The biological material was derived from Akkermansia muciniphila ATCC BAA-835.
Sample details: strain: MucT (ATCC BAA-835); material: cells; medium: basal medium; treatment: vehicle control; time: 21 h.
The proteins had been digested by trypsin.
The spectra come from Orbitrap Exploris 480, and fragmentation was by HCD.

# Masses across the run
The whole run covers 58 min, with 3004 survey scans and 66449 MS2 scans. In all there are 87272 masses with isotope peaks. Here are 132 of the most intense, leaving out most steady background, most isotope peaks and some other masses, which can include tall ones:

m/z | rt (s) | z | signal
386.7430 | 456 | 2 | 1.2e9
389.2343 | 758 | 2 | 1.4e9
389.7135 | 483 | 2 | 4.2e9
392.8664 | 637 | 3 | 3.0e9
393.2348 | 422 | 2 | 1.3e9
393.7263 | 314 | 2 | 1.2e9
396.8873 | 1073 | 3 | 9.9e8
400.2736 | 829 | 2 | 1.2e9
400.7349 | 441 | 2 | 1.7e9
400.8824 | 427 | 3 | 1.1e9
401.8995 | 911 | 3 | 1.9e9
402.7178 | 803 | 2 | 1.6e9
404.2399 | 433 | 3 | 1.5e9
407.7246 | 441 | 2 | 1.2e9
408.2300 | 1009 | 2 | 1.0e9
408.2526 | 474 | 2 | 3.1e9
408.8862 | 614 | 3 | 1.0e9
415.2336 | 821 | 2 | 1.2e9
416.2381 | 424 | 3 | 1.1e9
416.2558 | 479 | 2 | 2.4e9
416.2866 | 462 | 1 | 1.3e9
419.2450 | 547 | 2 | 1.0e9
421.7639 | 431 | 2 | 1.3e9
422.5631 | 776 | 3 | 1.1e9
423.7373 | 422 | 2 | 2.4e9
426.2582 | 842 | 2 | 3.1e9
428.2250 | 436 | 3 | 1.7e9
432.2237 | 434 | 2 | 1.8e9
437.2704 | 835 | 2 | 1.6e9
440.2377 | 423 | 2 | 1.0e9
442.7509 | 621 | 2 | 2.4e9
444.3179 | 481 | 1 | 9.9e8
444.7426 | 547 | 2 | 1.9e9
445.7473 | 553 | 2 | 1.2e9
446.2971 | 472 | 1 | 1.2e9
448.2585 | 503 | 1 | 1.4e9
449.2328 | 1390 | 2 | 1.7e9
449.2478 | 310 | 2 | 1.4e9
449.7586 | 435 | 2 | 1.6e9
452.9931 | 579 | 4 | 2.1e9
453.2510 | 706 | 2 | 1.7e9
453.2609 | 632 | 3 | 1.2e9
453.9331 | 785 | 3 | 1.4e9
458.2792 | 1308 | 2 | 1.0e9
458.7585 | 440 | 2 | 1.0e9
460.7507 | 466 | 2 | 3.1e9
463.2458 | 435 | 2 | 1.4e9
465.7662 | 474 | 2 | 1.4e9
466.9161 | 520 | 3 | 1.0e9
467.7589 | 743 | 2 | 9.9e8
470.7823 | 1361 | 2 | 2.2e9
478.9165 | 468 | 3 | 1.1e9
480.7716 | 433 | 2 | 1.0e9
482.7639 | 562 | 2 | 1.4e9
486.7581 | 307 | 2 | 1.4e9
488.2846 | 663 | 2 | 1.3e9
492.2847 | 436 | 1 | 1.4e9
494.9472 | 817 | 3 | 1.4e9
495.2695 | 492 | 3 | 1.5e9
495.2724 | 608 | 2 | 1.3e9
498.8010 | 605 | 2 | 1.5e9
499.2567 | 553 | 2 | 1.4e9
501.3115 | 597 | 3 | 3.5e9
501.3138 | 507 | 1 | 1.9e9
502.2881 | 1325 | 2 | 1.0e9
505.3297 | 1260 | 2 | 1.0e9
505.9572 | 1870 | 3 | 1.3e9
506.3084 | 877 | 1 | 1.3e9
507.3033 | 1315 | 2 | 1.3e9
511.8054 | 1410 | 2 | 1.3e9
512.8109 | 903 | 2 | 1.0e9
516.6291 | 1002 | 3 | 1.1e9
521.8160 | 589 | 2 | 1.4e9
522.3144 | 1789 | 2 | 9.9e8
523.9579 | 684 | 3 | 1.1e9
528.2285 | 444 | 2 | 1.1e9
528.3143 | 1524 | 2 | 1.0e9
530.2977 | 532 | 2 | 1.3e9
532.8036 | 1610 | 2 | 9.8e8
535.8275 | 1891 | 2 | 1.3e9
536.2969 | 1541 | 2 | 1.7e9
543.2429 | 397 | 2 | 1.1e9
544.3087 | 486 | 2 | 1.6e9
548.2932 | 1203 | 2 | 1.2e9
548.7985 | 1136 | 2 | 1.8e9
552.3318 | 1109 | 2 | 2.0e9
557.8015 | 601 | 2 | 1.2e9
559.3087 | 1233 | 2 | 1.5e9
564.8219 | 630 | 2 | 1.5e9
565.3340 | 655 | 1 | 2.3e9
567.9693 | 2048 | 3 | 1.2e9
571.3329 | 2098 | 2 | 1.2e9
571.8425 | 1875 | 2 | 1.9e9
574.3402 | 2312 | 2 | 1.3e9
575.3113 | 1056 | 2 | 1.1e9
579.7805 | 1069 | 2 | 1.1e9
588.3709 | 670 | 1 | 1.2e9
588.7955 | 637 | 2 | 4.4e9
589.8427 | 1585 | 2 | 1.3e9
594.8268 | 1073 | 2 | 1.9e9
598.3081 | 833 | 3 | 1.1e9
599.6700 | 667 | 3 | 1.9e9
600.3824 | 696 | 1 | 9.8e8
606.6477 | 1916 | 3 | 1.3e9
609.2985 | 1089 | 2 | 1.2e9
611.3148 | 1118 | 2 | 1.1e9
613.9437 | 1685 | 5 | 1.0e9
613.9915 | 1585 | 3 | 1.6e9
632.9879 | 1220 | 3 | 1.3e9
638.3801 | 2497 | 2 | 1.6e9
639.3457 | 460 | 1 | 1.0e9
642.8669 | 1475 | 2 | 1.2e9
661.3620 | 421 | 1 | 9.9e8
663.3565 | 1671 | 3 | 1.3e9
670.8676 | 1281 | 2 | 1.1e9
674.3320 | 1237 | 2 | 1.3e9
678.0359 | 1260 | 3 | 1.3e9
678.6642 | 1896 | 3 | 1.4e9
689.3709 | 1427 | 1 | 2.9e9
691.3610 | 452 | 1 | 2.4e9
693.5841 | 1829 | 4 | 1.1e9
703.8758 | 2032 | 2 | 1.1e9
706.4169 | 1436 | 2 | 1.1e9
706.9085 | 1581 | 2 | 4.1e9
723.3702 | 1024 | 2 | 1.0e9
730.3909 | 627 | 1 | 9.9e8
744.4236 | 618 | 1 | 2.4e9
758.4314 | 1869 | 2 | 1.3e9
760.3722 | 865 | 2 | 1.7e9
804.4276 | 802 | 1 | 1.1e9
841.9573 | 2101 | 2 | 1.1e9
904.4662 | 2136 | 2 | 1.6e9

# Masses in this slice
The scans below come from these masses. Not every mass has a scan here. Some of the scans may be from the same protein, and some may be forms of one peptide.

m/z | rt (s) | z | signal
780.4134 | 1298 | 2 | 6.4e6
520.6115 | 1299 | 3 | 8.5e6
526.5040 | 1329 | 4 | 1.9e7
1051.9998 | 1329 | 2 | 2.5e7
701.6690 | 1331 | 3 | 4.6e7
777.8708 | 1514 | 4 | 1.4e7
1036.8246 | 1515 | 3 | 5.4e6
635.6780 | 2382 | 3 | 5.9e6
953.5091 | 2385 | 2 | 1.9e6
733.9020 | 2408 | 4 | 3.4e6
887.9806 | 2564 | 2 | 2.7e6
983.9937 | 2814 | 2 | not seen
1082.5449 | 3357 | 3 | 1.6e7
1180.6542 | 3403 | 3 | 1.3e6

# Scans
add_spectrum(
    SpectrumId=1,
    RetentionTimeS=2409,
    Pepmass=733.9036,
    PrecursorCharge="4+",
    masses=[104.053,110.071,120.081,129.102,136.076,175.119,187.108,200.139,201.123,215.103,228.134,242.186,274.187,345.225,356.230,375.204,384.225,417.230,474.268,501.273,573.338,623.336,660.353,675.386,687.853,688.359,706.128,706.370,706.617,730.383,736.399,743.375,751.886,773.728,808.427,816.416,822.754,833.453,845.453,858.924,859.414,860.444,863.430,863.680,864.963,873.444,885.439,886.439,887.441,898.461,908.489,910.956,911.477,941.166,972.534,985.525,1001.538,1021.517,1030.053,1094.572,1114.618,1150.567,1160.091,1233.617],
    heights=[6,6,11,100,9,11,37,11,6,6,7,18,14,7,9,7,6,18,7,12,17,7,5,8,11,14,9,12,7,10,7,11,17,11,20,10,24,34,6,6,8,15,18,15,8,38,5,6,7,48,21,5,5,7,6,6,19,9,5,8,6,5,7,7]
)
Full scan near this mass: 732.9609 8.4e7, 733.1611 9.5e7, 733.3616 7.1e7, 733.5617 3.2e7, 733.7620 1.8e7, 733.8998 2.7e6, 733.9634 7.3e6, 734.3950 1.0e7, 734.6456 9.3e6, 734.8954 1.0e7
Proposed peptide: LSLSIKDDRLASLKELEGMPYLDGLR [0.90]
Protein: Anthranilate synthase (Amuc_1531, B2ULG5)
What each peak is: 175.119 y(1) | 345.225 y(3) | 573.338 y(5) | 736.399 y(6) | 833.453 y(7) | 417.230 y(7)^2+ | 1021.517 y(9) | 1150.567 y(10) | 201.123 b(2) | 816.416 y(7)-NH3 | 751.886 y(13)-H2O^2+ | 808.427 y(14)-H2O^2+ | 104.053 immonium M | 136.076 immonium Y

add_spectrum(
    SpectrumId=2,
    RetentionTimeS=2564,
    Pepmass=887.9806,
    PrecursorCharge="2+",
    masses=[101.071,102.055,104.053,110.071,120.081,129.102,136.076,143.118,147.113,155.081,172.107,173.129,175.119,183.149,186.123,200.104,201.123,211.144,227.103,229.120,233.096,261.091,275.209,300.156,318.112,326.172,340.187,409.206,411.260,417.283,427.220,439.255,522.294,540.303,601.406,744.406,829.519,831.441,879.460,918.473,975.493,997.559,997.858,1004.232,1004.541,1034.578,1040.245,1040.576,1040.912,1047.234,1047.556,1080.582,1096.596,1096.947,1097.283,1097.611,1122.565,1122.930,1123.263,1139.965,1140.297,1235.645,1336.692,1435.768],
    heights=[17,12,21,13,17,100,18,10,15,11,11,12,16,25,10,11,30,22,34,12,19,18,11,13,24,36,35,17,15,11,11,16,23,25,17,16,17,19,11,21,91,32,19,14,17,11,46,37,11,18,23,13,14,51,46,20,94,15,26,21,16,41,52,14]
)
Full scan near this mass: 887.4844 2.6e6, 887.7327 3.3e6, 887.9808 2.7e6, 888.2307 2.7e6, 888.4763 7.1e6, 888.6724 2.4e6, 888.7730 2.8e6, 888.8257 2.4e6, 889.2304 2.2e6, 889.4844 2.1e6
Proposed peptide: LPEVTLFGSSPELMVR [0.90]
Protein: Anthranilate synthase (Amuc_1531, B2ULG5)
What each peak is: 175.119 y(1) | 744.406 y(6) | 831.441 y(7) | 918.473 y(8) | 975.493 y(9) | 1122.565 y(10) | 1235.645 y(11) | 1336.692 y(12) | 1435.768 y(13) | 211.144 b(2) | 340.187 b(3) | 439.255 b(4) | 540.303 b(5) | 522.294 b(5)-H2O | 183.149 a(2) | 411.260 a(4) | 879.460 parent-NH3^2+ | 326.172 PEV internal | 427.220 PEVT internal | 102.055 immonium E | 104.053 immonium M | 120.081 immonium F

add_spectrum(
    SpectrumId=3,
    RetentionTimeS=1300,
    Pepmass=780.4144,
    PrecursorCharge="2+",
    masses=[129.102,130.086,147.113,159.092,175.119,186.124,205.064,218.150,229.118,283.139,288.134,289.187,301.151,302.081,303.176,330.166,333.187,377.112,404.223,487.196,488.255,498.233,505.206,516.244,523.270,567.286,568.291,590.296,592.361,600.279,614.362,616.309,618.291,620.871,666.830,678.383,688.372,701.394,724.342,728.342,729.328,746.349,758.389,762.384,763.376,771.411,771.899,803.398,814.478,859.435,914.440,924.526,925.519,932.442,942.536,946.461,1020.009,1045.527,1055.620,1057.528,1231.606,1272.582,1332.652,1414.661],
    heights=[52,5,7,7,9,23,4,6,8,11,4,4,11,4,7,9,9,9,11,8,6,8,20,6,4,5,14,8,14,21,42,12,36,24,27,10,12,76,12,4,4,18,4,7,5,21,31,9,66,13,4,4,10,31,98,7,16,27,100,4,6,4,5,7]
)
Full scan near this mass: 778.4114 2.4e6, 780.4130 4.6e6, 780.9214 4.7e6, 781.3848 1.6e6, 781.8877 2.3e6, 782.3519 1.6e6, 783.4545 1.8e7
Proposed peptide: CTDGKLQLSPIAGTR [0.99]
Protein: Anthranilate synthase (Amuc_1531, B2ULG5)
What each peak is: 175.119 y(1) | 333.187 y(3) | 404.223 y(4) | 614.362 y(6) | 701.394 y(7) | 814.478 y(8) | 942.536 y(9) | 1055.620 y(10) | 592.361 y(11)^2+ | 620.871 y(12)^2+ | 678.383 y(13)^2+ | 205.064 b(2) | 377.112 b(4) | 505.206 b(5) | 618.291 b(6) | 746.349 b(7) | 859.435 b(8) | 946.461 b(9) | 924.526 y(9)-H2O | 302.081 b(3)-H2O | 487.196 b(5)-H2O | 600.279 b(6)-H2O | 728.342 b(7)-H2O | 729.328 b(7)-NH3 | 590.296 a(6) | 771.411 parent-H2O^2+ | 771.899 parent-NH3^2+ | 186.124 GK internal | 301.151 DGK internal

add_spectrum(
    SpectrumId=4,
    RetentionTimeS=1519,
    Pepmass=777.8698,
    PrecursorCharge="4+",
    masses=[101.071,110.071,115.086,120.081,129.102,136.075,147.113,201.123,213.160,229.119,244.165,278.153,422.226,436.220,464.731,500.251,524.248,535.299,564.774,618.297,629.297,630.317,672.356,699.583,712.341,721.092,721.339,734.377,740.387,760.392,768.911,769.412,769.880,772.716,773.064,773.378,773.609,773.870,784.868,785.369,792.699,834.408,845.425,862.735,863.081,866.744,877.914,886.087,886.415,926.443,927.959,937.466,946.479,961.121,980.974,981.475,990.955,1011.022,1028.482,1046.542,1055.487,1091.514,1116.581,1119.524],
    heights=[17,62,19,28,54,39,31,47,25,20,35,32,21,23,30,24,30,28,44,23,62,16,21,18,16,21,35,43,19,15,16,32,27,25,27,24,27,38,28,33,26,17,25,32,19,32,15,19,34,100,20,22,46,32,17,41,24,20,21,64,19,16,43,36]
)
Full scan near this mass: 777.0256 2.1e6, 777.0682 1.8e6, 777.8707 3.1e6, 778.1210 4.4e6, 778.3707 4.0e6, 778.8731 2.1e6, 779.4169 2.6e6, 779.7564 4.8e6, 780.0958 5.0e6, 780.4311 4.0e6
Proposed peptide: DLSHAPLHGAEEPSVGEVCRTPDQAAYMK [0.99]
Protein: Anthranilate synthase (Amuc_1531, B2ULG5)
What each peak is: 147.113 y(1) | 278.153 y(2) | 784.868 y(14)^2+ | 834.408 y(15)^2+ | 877.914 y(16)^2+ | 926.443 y(17)^2+ | 990.955 y(18)^2+ | 1055.487 y(19)^2+ | 1119.524 y(21)^2+ | 886.087 y(25)^3+ | 229.119 b(2) | 524.248 b(5) | 734.377 b(7) | 436.220 b(8)^2+ | 464.731 b(9)^2+ | 500.251 b(10)^2+ | 564.774 b(11)^2+ | 629.297 b(12)^2+ | 721.339 b(14)^2+ | 129.102 y(1)-H2O | 981.475 b(10)-H2O | 712.341 b(14)-H2O^2+ | 201.123 a(2) | 773.378 parent-H2O^4+ | 773.609 parent-NH3^4+ | 101.071 immonium Q | 110.071 immonium H | 136.075 immonium Y | 785.369 y(14)^2+ isotope | 886.415 y(25)^3+ isotope

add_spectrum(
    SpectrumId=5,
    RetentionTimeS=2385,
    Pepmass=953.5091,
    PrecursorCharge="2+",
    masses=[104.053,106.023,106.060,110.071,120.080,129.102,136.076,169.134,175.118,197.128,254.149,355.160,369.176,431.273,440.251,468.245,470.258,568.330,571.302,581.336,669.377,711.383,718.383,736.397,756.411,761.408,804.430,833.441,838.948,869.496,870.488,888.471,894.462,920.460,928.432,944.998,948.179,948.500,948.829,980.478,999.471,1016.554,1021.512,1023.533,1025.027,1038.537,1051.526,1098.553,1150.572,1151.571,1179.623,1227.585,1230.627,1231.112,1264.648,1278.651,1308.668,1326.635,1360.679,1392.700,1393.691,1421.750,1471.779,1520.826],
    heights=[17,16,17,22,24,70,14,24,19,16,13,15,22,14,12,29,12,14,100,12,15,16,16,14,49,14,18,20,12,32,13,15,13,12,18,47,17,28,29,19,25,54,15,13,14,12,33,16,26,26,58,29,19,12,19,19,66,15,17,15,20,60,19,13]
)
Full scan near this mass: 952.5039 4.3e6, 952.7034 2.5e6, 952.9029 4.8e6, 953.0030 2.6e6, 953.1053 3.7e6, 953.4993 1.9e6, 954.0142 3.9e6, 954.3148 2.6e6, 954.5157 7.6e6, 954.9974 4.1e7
Proposed peptide: LASLKELEGMPYLDGLR at M+1 [0.55]
Protein: Anthranilate synthase (Amuc_1531, B2ULG5), if the peptide is right
What each peak is: 175.118 y(1) | 736.397 y(6) | 833.441 y(7) | 1021.512 y(9) | 1150.572 y(10) | 1392.700 y(12) | 718.383 y(6)-H2O | 254.149 b(3)-H2O | 104.053 immonium M | 136.076 immonium Y | 1151.571 y(10) isotope

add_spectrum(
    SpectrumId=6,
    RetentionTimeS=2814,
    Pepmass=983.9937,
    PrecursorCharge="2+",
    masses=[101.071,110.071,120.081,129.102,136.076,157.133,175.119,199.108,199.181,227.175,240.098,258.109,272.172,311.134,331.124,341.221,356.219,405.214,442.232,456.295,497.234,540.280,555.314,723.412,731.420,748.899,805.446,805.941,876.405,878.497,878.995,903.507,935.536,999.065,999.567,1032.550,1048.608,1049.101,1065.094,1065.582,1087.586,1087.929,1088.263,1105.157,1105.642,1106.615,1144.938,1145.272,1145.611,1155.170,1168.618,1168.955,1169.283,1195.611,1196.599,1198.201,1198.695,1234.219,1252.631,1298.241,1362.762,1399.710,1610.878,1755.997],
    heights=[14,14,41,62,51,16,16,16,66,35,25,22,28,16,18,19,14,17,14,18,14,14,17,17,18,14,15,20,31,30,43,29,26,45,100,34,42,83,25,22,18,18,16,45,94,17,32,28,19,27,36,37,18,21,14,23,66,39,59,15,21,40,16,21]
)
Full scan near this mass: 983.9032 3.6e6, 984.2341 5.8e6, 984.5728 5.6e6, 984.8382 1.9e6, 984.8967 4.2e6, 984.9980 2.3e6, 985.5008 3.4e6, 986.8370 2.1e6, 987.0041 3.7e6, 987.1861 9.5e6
Proposed peptide: ALYGYFGYETAALFQPR [0.99]
Protein: Anthranilate synthase (Amuc_1531, B2ULG5)
What each peak is: 175.119 y(1) | 272.172 y(2) | 731.420 y(6) | 903.507 y(8) | 1032.550 y(9) | 1195.611 y(10) | 1252.631 y(11) | 1399.710 y(12) | 405.214 b(4) | 157.133 a(2) | 101.071 immonium Q | 120.081 immonium F | 136.076 immonium Y

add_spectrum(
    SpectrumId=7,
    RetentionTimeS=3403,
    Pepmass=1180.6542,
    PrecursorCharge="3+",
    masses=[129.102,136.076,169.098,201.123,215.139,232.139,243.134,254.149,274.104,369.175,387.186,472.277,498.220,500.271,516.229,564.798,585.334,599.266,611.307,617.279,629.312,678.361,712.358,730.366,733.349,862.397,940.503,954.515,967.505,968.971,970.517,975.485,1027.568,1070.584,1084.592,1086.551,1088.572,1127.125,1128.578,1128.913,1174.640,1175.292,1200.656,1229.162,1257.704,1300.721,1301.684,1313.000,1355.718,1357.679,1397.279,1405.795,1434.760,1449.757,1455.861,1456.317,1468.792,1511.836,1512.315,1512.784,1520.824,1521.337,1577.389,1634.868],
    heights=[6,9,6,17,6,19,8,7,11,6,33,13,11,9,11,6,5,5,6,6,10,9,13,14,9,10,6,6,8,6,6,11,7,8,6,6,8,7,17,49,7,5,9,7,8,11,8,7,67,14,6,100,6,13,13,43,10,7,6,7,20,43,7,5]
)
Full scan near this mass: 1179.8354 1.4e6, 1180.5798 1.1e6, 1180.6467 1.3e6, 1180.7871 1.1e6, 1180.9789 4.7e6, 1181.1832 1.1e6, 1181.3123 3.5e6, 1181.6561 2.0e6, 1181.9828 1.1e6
Proposed peptide: LSADLETPISLFLSLTQNKIPGLLLESAEVDGR [0.90]
Protein: Anthranilate synthase (Amuc_1531, B2ULG5)
What each peak is: 232.139 y(2) | 733.349 y(7) | 862.397 y(8) | 975.485 y(9) | 1088.572 y(10) | 1355.718 y(13) | 678.361 y(13)^2+ | 1468.792 y(14) | 970.517 y(18)^2+ | 1070.584 y(20)^2+ | 1127.125 y(21)^2+ | 1200.656 y(22)^2+ | 1300.721 y(24)^2+ | 1405.795 y(26)^2+ | 1456.317 y(27)^2+ | 1520.824 y(28)^2+ | 1577.389 y(29)^2+ | 1634.868 y(30)^2+ | 201.123 b(2) | 387.186 b(4) | 500.271 b(5) | 629.312 b(6) | 730.366 b(7) | 940.503 b(9) | 1397.279 y(26)-NH3^2+ | 1511.836 y(28)-H2O^2+ | 1512.315 y(28)-NH3^2+ | 254.149 b(3)-H2O | 369.175 b(4)-H2O | 611.307 b(6)-H2O | 712.358 b(7)-H2O | 1027.568 b(19)-H2O^2+ | 1084.592 b(20)-NH3^2+ | 472.277 a(5) | 1174.640 parent-H2O^3+ | 215.139 LT internal | 243.134 LE internal | 274.104 SAD internal | 1521.337 y(28)^2+ isotope

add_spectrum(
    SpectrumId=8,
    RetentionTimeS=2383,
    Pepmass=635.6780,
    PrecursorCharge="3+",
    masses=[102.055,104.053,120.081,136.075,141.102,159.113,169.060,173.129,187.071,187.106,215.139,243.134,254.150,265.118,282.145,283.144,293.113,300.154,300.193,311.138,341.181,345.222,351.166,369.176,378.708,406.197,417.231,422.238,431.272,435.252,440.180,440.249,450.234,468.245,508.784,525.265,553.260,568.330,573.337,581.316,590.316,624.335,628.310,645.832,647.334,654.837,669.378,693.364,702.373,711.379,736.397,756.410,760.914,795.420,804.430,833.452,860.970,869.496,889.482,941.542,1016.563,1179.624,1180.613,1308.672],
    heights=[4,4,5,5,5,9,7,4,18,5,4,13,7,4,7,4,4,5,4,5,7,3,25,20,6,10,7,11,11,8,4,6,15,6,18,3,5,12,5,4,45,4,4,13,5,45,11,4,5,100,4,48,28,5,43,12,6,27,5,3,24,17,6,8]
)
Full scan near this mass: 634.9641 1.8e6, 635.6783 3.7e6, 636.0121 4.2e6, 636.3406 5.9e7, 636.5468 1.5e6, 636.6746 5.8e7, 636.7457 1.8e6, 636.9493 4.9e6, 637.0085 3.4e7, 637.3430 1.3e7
Relative to scan 1, this peptide measures about 1027.57 Da lighter. The peaks in common include that scan's y(3), y(5), y(6), y(7) and y(7)^2+.
Proposed peptide: LASLKELEGMPYLDGLR [0.90]
Protein: Anthranilate synthase (Amuc_1531, B2ULG5)
What each peak is: 345.222 y(3) | 573.337 y(5) | 736.397 y(6) | 833.452 y(7) | 417.231 y(7)^2+ | 941.542 b(9) | 254.150 b(3)-H2O | 102.055 immonium E | 104.053 immonium M | 136.075 immonium Y
Further peaks fit a co-eluting peptide: EGLSVLEYFISTHGARK, 3+, precursor 636.34. Ions: 187.071 b(2) | 300.154 b(3) | 431.272 y(4) | 568.330 y(5) | 669.378 y(6) | 756.410 y(7) | 869.496 y(8) | 1016.563 y(9) | 1179.624 y(10) | 1308.672 y(11)

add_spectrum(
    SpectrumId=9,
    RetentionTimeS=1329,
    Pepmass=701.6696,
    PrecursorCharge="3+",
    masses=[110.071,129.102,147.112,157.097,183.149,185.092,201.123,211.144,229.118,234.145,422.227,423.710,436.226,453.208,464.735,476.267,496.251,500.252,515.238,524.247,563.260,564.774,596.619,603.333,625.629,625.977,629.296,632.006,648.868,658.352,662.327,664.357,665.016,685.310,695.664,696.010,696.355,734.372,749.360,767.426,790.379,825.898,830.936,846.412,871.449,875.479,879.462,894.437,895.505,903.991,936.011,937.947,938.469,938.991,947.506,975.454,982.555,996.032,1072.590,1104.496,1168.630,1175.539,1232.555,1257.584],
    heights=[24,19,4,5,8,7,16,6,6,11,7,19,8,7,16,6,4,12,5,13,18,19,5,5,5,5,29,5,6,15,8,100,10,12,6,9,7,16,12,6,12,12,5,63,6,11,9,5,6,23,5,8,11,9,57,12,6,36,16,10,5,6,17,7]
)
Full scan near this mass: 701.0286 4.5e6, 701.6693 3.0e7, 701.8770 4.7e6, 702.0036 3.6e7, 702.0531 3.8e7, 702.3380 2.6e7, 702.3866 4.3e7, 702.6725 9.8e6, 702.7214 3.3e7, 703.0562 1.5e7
Relative to scan 4, this peptide measures about 1005.46 Da lighter. Shared peaks include scan 4's b(2), b(5), b(8)^2+, b(9)^2+, b(10)^2+, b(11)^2+ and b(12)^2+. Moved by the same mass, divided by the ion's charge: scan 4's y(17)^2+ to 423.710 (y(8)^2+ here).
Proposed peptide: DLSHAPLHGAEEPSVGEVCR [0.99]
Protein: Anthranilate synthase (Amuc_1531, B2ULG5)
What each peak is: 563.260 y(5) | 662.327 y(6) | 749.360 y(7) | 846.412 y(8) | 423.710 y(8)^2+ | 975.454 y(9) | 1104.496 y(10) | 1175.539 y(11) | 1232.555 y(12) | 685.310 y(13)^2+ | 790.379 y(15)^2+ | 825.898 y(16)^2+ | 596.619 y(17)^3+ | 937.947 y(18)^2+ | 625.629 y(18)^3+ | 229.118 b(2) | 453.208 b(4) | 524.247 b(5) | 871.449 b(8) | 436.226 b(8)^2+ | 464.735 b(9)^2+ | 500.252 b(10)^2+ | 564.774 b(11)^2+ | 1257.584 b(12) | 629.296 b(12)^2+ | 201.123 a(2) | 496.251 a(5) | 695.664 parent-H2O^3+ | 129.102 VG-CO internal | 157.097 VG internal | 185.092 PS internal | 110.071 immonium H
Further peaks fit a co-eluting peptide: IPSGPIQDKWSKYKLESK, 3+, precursor 702.05. Ions: 147.112 y(1) | 211.144 b(2) | 234.145 y(2) | 476.267 y(4) | 767.426 y(6) | 982.555 y(8) | 1168.630 y(9)

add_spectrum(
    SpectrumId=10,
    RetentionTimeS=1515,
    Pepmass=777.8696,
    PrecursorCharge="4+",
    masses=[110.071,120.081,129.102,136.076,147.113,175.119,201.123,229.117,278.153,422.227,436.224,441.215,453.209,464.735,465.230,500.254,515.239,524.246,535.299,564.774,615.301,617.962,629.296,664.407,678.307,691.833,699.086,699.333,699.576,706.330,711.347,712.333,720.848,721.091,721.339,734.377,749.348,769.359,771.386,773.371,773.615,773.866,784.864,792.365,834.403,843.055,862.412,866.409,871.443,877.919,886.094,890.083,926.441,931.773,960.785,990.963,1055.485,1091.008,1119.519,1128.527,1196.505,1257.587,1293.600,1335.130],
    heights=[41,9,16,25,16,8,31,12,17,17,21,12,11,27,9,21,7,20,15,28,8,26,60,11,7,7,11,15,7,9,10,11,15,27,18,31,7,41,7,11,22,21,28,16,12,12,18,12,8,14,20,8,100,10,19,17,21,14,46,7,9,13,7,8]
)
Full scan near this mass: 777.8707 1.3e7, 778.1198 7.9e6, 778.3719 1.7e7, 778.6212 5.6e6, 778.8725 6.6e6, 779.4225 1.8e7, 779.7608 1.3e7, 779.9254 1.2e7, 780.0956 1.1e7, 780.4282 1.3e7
Same precursor as scan 4 and at about the same time. Recurring here: that scan's y(14)^2+, y(15)^2+, y(16)^2+, y(17)^2+, y(18)^2+, y(19)^2+, y(21)^2+ and y(25)^3+.
Proposed peptide: DLSHAPLHGAEEPSVGEVCRTPDQAAYMK [0.99]
Protein: Anthranilate synthase (Amuc_1531, B2ULG5)
What each peak is: 147.113 y(1) | 278.153 y(2) | 441.215 y(3) | 711.347 y(6) | 691.833 y(12)^2+ | 784.864 y(14)^2+ | 834.403 y(15)^2+ | 877.919 y(16)^2+ | 926.441 y(17)^2+ | 617.962 y(17)^3+ | 990.963 y(18)^2+ | 1055.485 y(19)^2+ | 1091.008 y(20)^2+ | 1119.519 y(21)^2+ | 792.365 y(22)^3+ | 862.412 y(24)^3+ | 886.094 y(25)^3+ | 931.773 y(26)^3+ | 699.086 y(26)^4+ | 960.785 y(27)^3+ | 229.117 b(2) | 453.209 b(4) | 524.246 b(5) | 734.377 b(7) | 871.443 b(8) | 436.224 b(8)^2+ | 464.735 b(9)^2+ | 500.254 b(10)^2+ | 564.774 b(11)^2+ | 1257.587 b(12) | 629.296 b(12)^2+ | 721.339 b(14)^2+ | 866.409 b(25)^3+ | 890.083 b(26)^3+ | 129.102 y(1)-H2O | 712.333 b(14)-H2O^2+ | 201.123 a(2) | 773.371 parent-H2O^4+ | 773.615 parent-NH3^4+ | 110.071 immonium H | 136.076 immonium Y | 699.333 y(26)^4+ isotope | 773.866 parent-NH3^4+ isotope

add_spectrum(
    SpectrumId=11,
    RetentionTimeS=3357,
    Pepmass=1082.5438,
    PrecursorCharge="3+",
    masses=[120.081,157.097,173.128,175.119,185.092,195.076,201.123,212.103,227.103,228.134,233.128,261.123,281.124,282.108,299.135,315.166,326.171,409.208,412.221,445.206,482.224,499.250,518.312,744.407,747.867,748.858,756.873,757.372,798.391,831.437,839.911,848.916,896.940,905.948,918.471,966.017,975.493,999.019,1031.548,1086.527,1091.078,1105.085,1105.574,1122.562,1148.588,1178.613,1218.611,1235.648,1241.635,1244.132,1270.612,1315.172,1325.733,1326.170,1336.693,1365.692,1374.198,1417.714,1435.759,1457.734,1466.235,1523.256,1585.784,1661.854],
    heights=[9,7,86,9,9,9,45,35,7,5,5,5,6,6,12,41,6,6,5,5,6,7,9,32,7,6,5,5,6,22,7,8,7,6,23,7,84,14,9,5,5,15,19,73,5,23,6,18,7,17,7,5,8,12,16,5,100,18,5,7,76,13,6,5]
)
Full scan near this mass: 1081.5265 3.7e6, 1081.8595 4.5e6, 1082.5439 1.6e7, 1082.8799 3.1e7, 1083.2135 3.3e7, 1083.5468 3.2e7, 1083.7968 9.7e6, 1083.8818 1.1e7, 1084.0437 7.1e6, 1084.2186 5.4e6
Against scan 2, the neutral mass is about 1470.66 Da heavier. Shared peaks include scan 2's y(6), y(7), y(8), y(9), y(10), y(11), y(12) and y(13).
Proposed peptide: SINPSPYMFFMRLPEVTLFGSSPELMVR [0.99]
Protein: Anthranilate synthase (Amuc_1531, B2ULG5)
What each peak is: 175.119 y(1) | 518.312 y(4) | 744.407 y(6) | 831.437 y(7) | 918.471 y(8) | 975.493 y(9) | 1122.562 y(10) | 1235.648 y(11) | 1336.693 y(12) | 1435.759 y(13) | 1661.854 y(15) | 966.017 y(17)^2+ | 1031.548 y(18)^2+ | 1105.085 y(19)^2+ | 1178.613 y(20)^2+ | 1244.132 y(21)^2+ | 1374.198 y(23)^2+ | 1417.714 y(24)^2+ | 1466.235 y(25)^2+ | 1523.256 y(26)^2+ | 201.123 b(2) | 315.166 b(3) | 412.221 b(4) | 499.250 b(5) | 1218.611 y(11)-NH3 | 1365.692 y(23)-NH3^2+ | 1457.734 y(25)-NH3^2+ | 482.224 b(5)-NH3 | 896.940 b(15)-H2O^2+ | 173.128 a(2) | 157.097 PS-CO internal | 185.092 PS internal | 212.103 NP internal | 227.103 PE internal | 228.134 IN internal | 233.128 PY-CO internal | 261.123 PY internal | 281.124 NPS-H2O internal | 299.135 NPS internal | 326.171 PEV internal | 445.206 PSPY internal | 120.081 immonium F

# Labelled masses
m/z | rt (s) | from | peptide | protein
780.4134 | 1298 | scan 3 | CTDGKLQLSPIAGTR | Anthranilate synthase (B2ULG5)
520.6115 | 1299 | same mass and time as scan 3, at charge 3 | CTDGKLQLSPIAGTR | Anthranilate synthase (B2ULG5)
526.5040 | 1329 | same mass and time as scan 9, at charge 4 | DLSHAPLHGAEEPSVGEVCR | Anthranilate synthase (B2ULG5)
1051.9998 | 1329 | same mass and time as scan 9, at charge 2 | DLSHAPLHGAEEPSVGEVCR | Anthranilate synthase (B2ULG5)
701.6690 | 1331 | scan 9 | DLSHAPLHGAEEPSVGEVCR | Anthranilate synthase (B2ULG5)
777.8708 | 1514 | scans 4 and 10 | DLSHAPLHGAEEPSVGEVCRTPDQAAYMK | Anthranilate synthase (B2ULG5)
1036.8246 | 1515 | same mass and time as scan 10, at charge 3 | DLSHAPLHGAEEPSVGEVCRTPDQAAYMK | Anthranilate synthase (B2ULG5)
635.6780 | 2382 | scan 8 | LASLKELEGMPYLDGLR | Anthranilate synthase (B2ULG5)
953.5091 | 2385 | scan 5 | LASLKELEGMPYLDGLR at M+1 (uncertain) | Anthranilate synthase (B2ULG5), if the peptide is right
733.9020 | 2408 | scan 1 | LSLSIKDDRLASLKELEGMPYLDGLR | Anthranilate synthase (B2ULG5)
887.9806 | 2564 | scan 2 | LPEVTLFGSSPELMVR | Anthranilate synthase (B2ULG5)
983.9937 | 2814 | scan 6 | ALYGYFGYETAALFQPR | Anthranilate synthase (B2ULG5)
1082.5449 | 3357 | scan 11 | SINPSPYMFFMRLPEVTLFGSSPELMVR | Anthranilate synthase (B2ULG5)
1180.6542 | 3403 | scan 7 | LSADLETPISLFLSLTQNKIPGLLLESAEVDGR | Anthranilate synthase (B2ULG5)

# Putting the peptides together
- Scans 1, 2, 3, 4, 6, 7, 8, 9, 10 and 11: 9 peptides of Anthranilate synthase (Amuc_1531, B2ULG5). These scans cover residues 11-43, 65-90, 111-127, 167-195 and 235-277 of its 463 residues. Scan 5 may belong here too.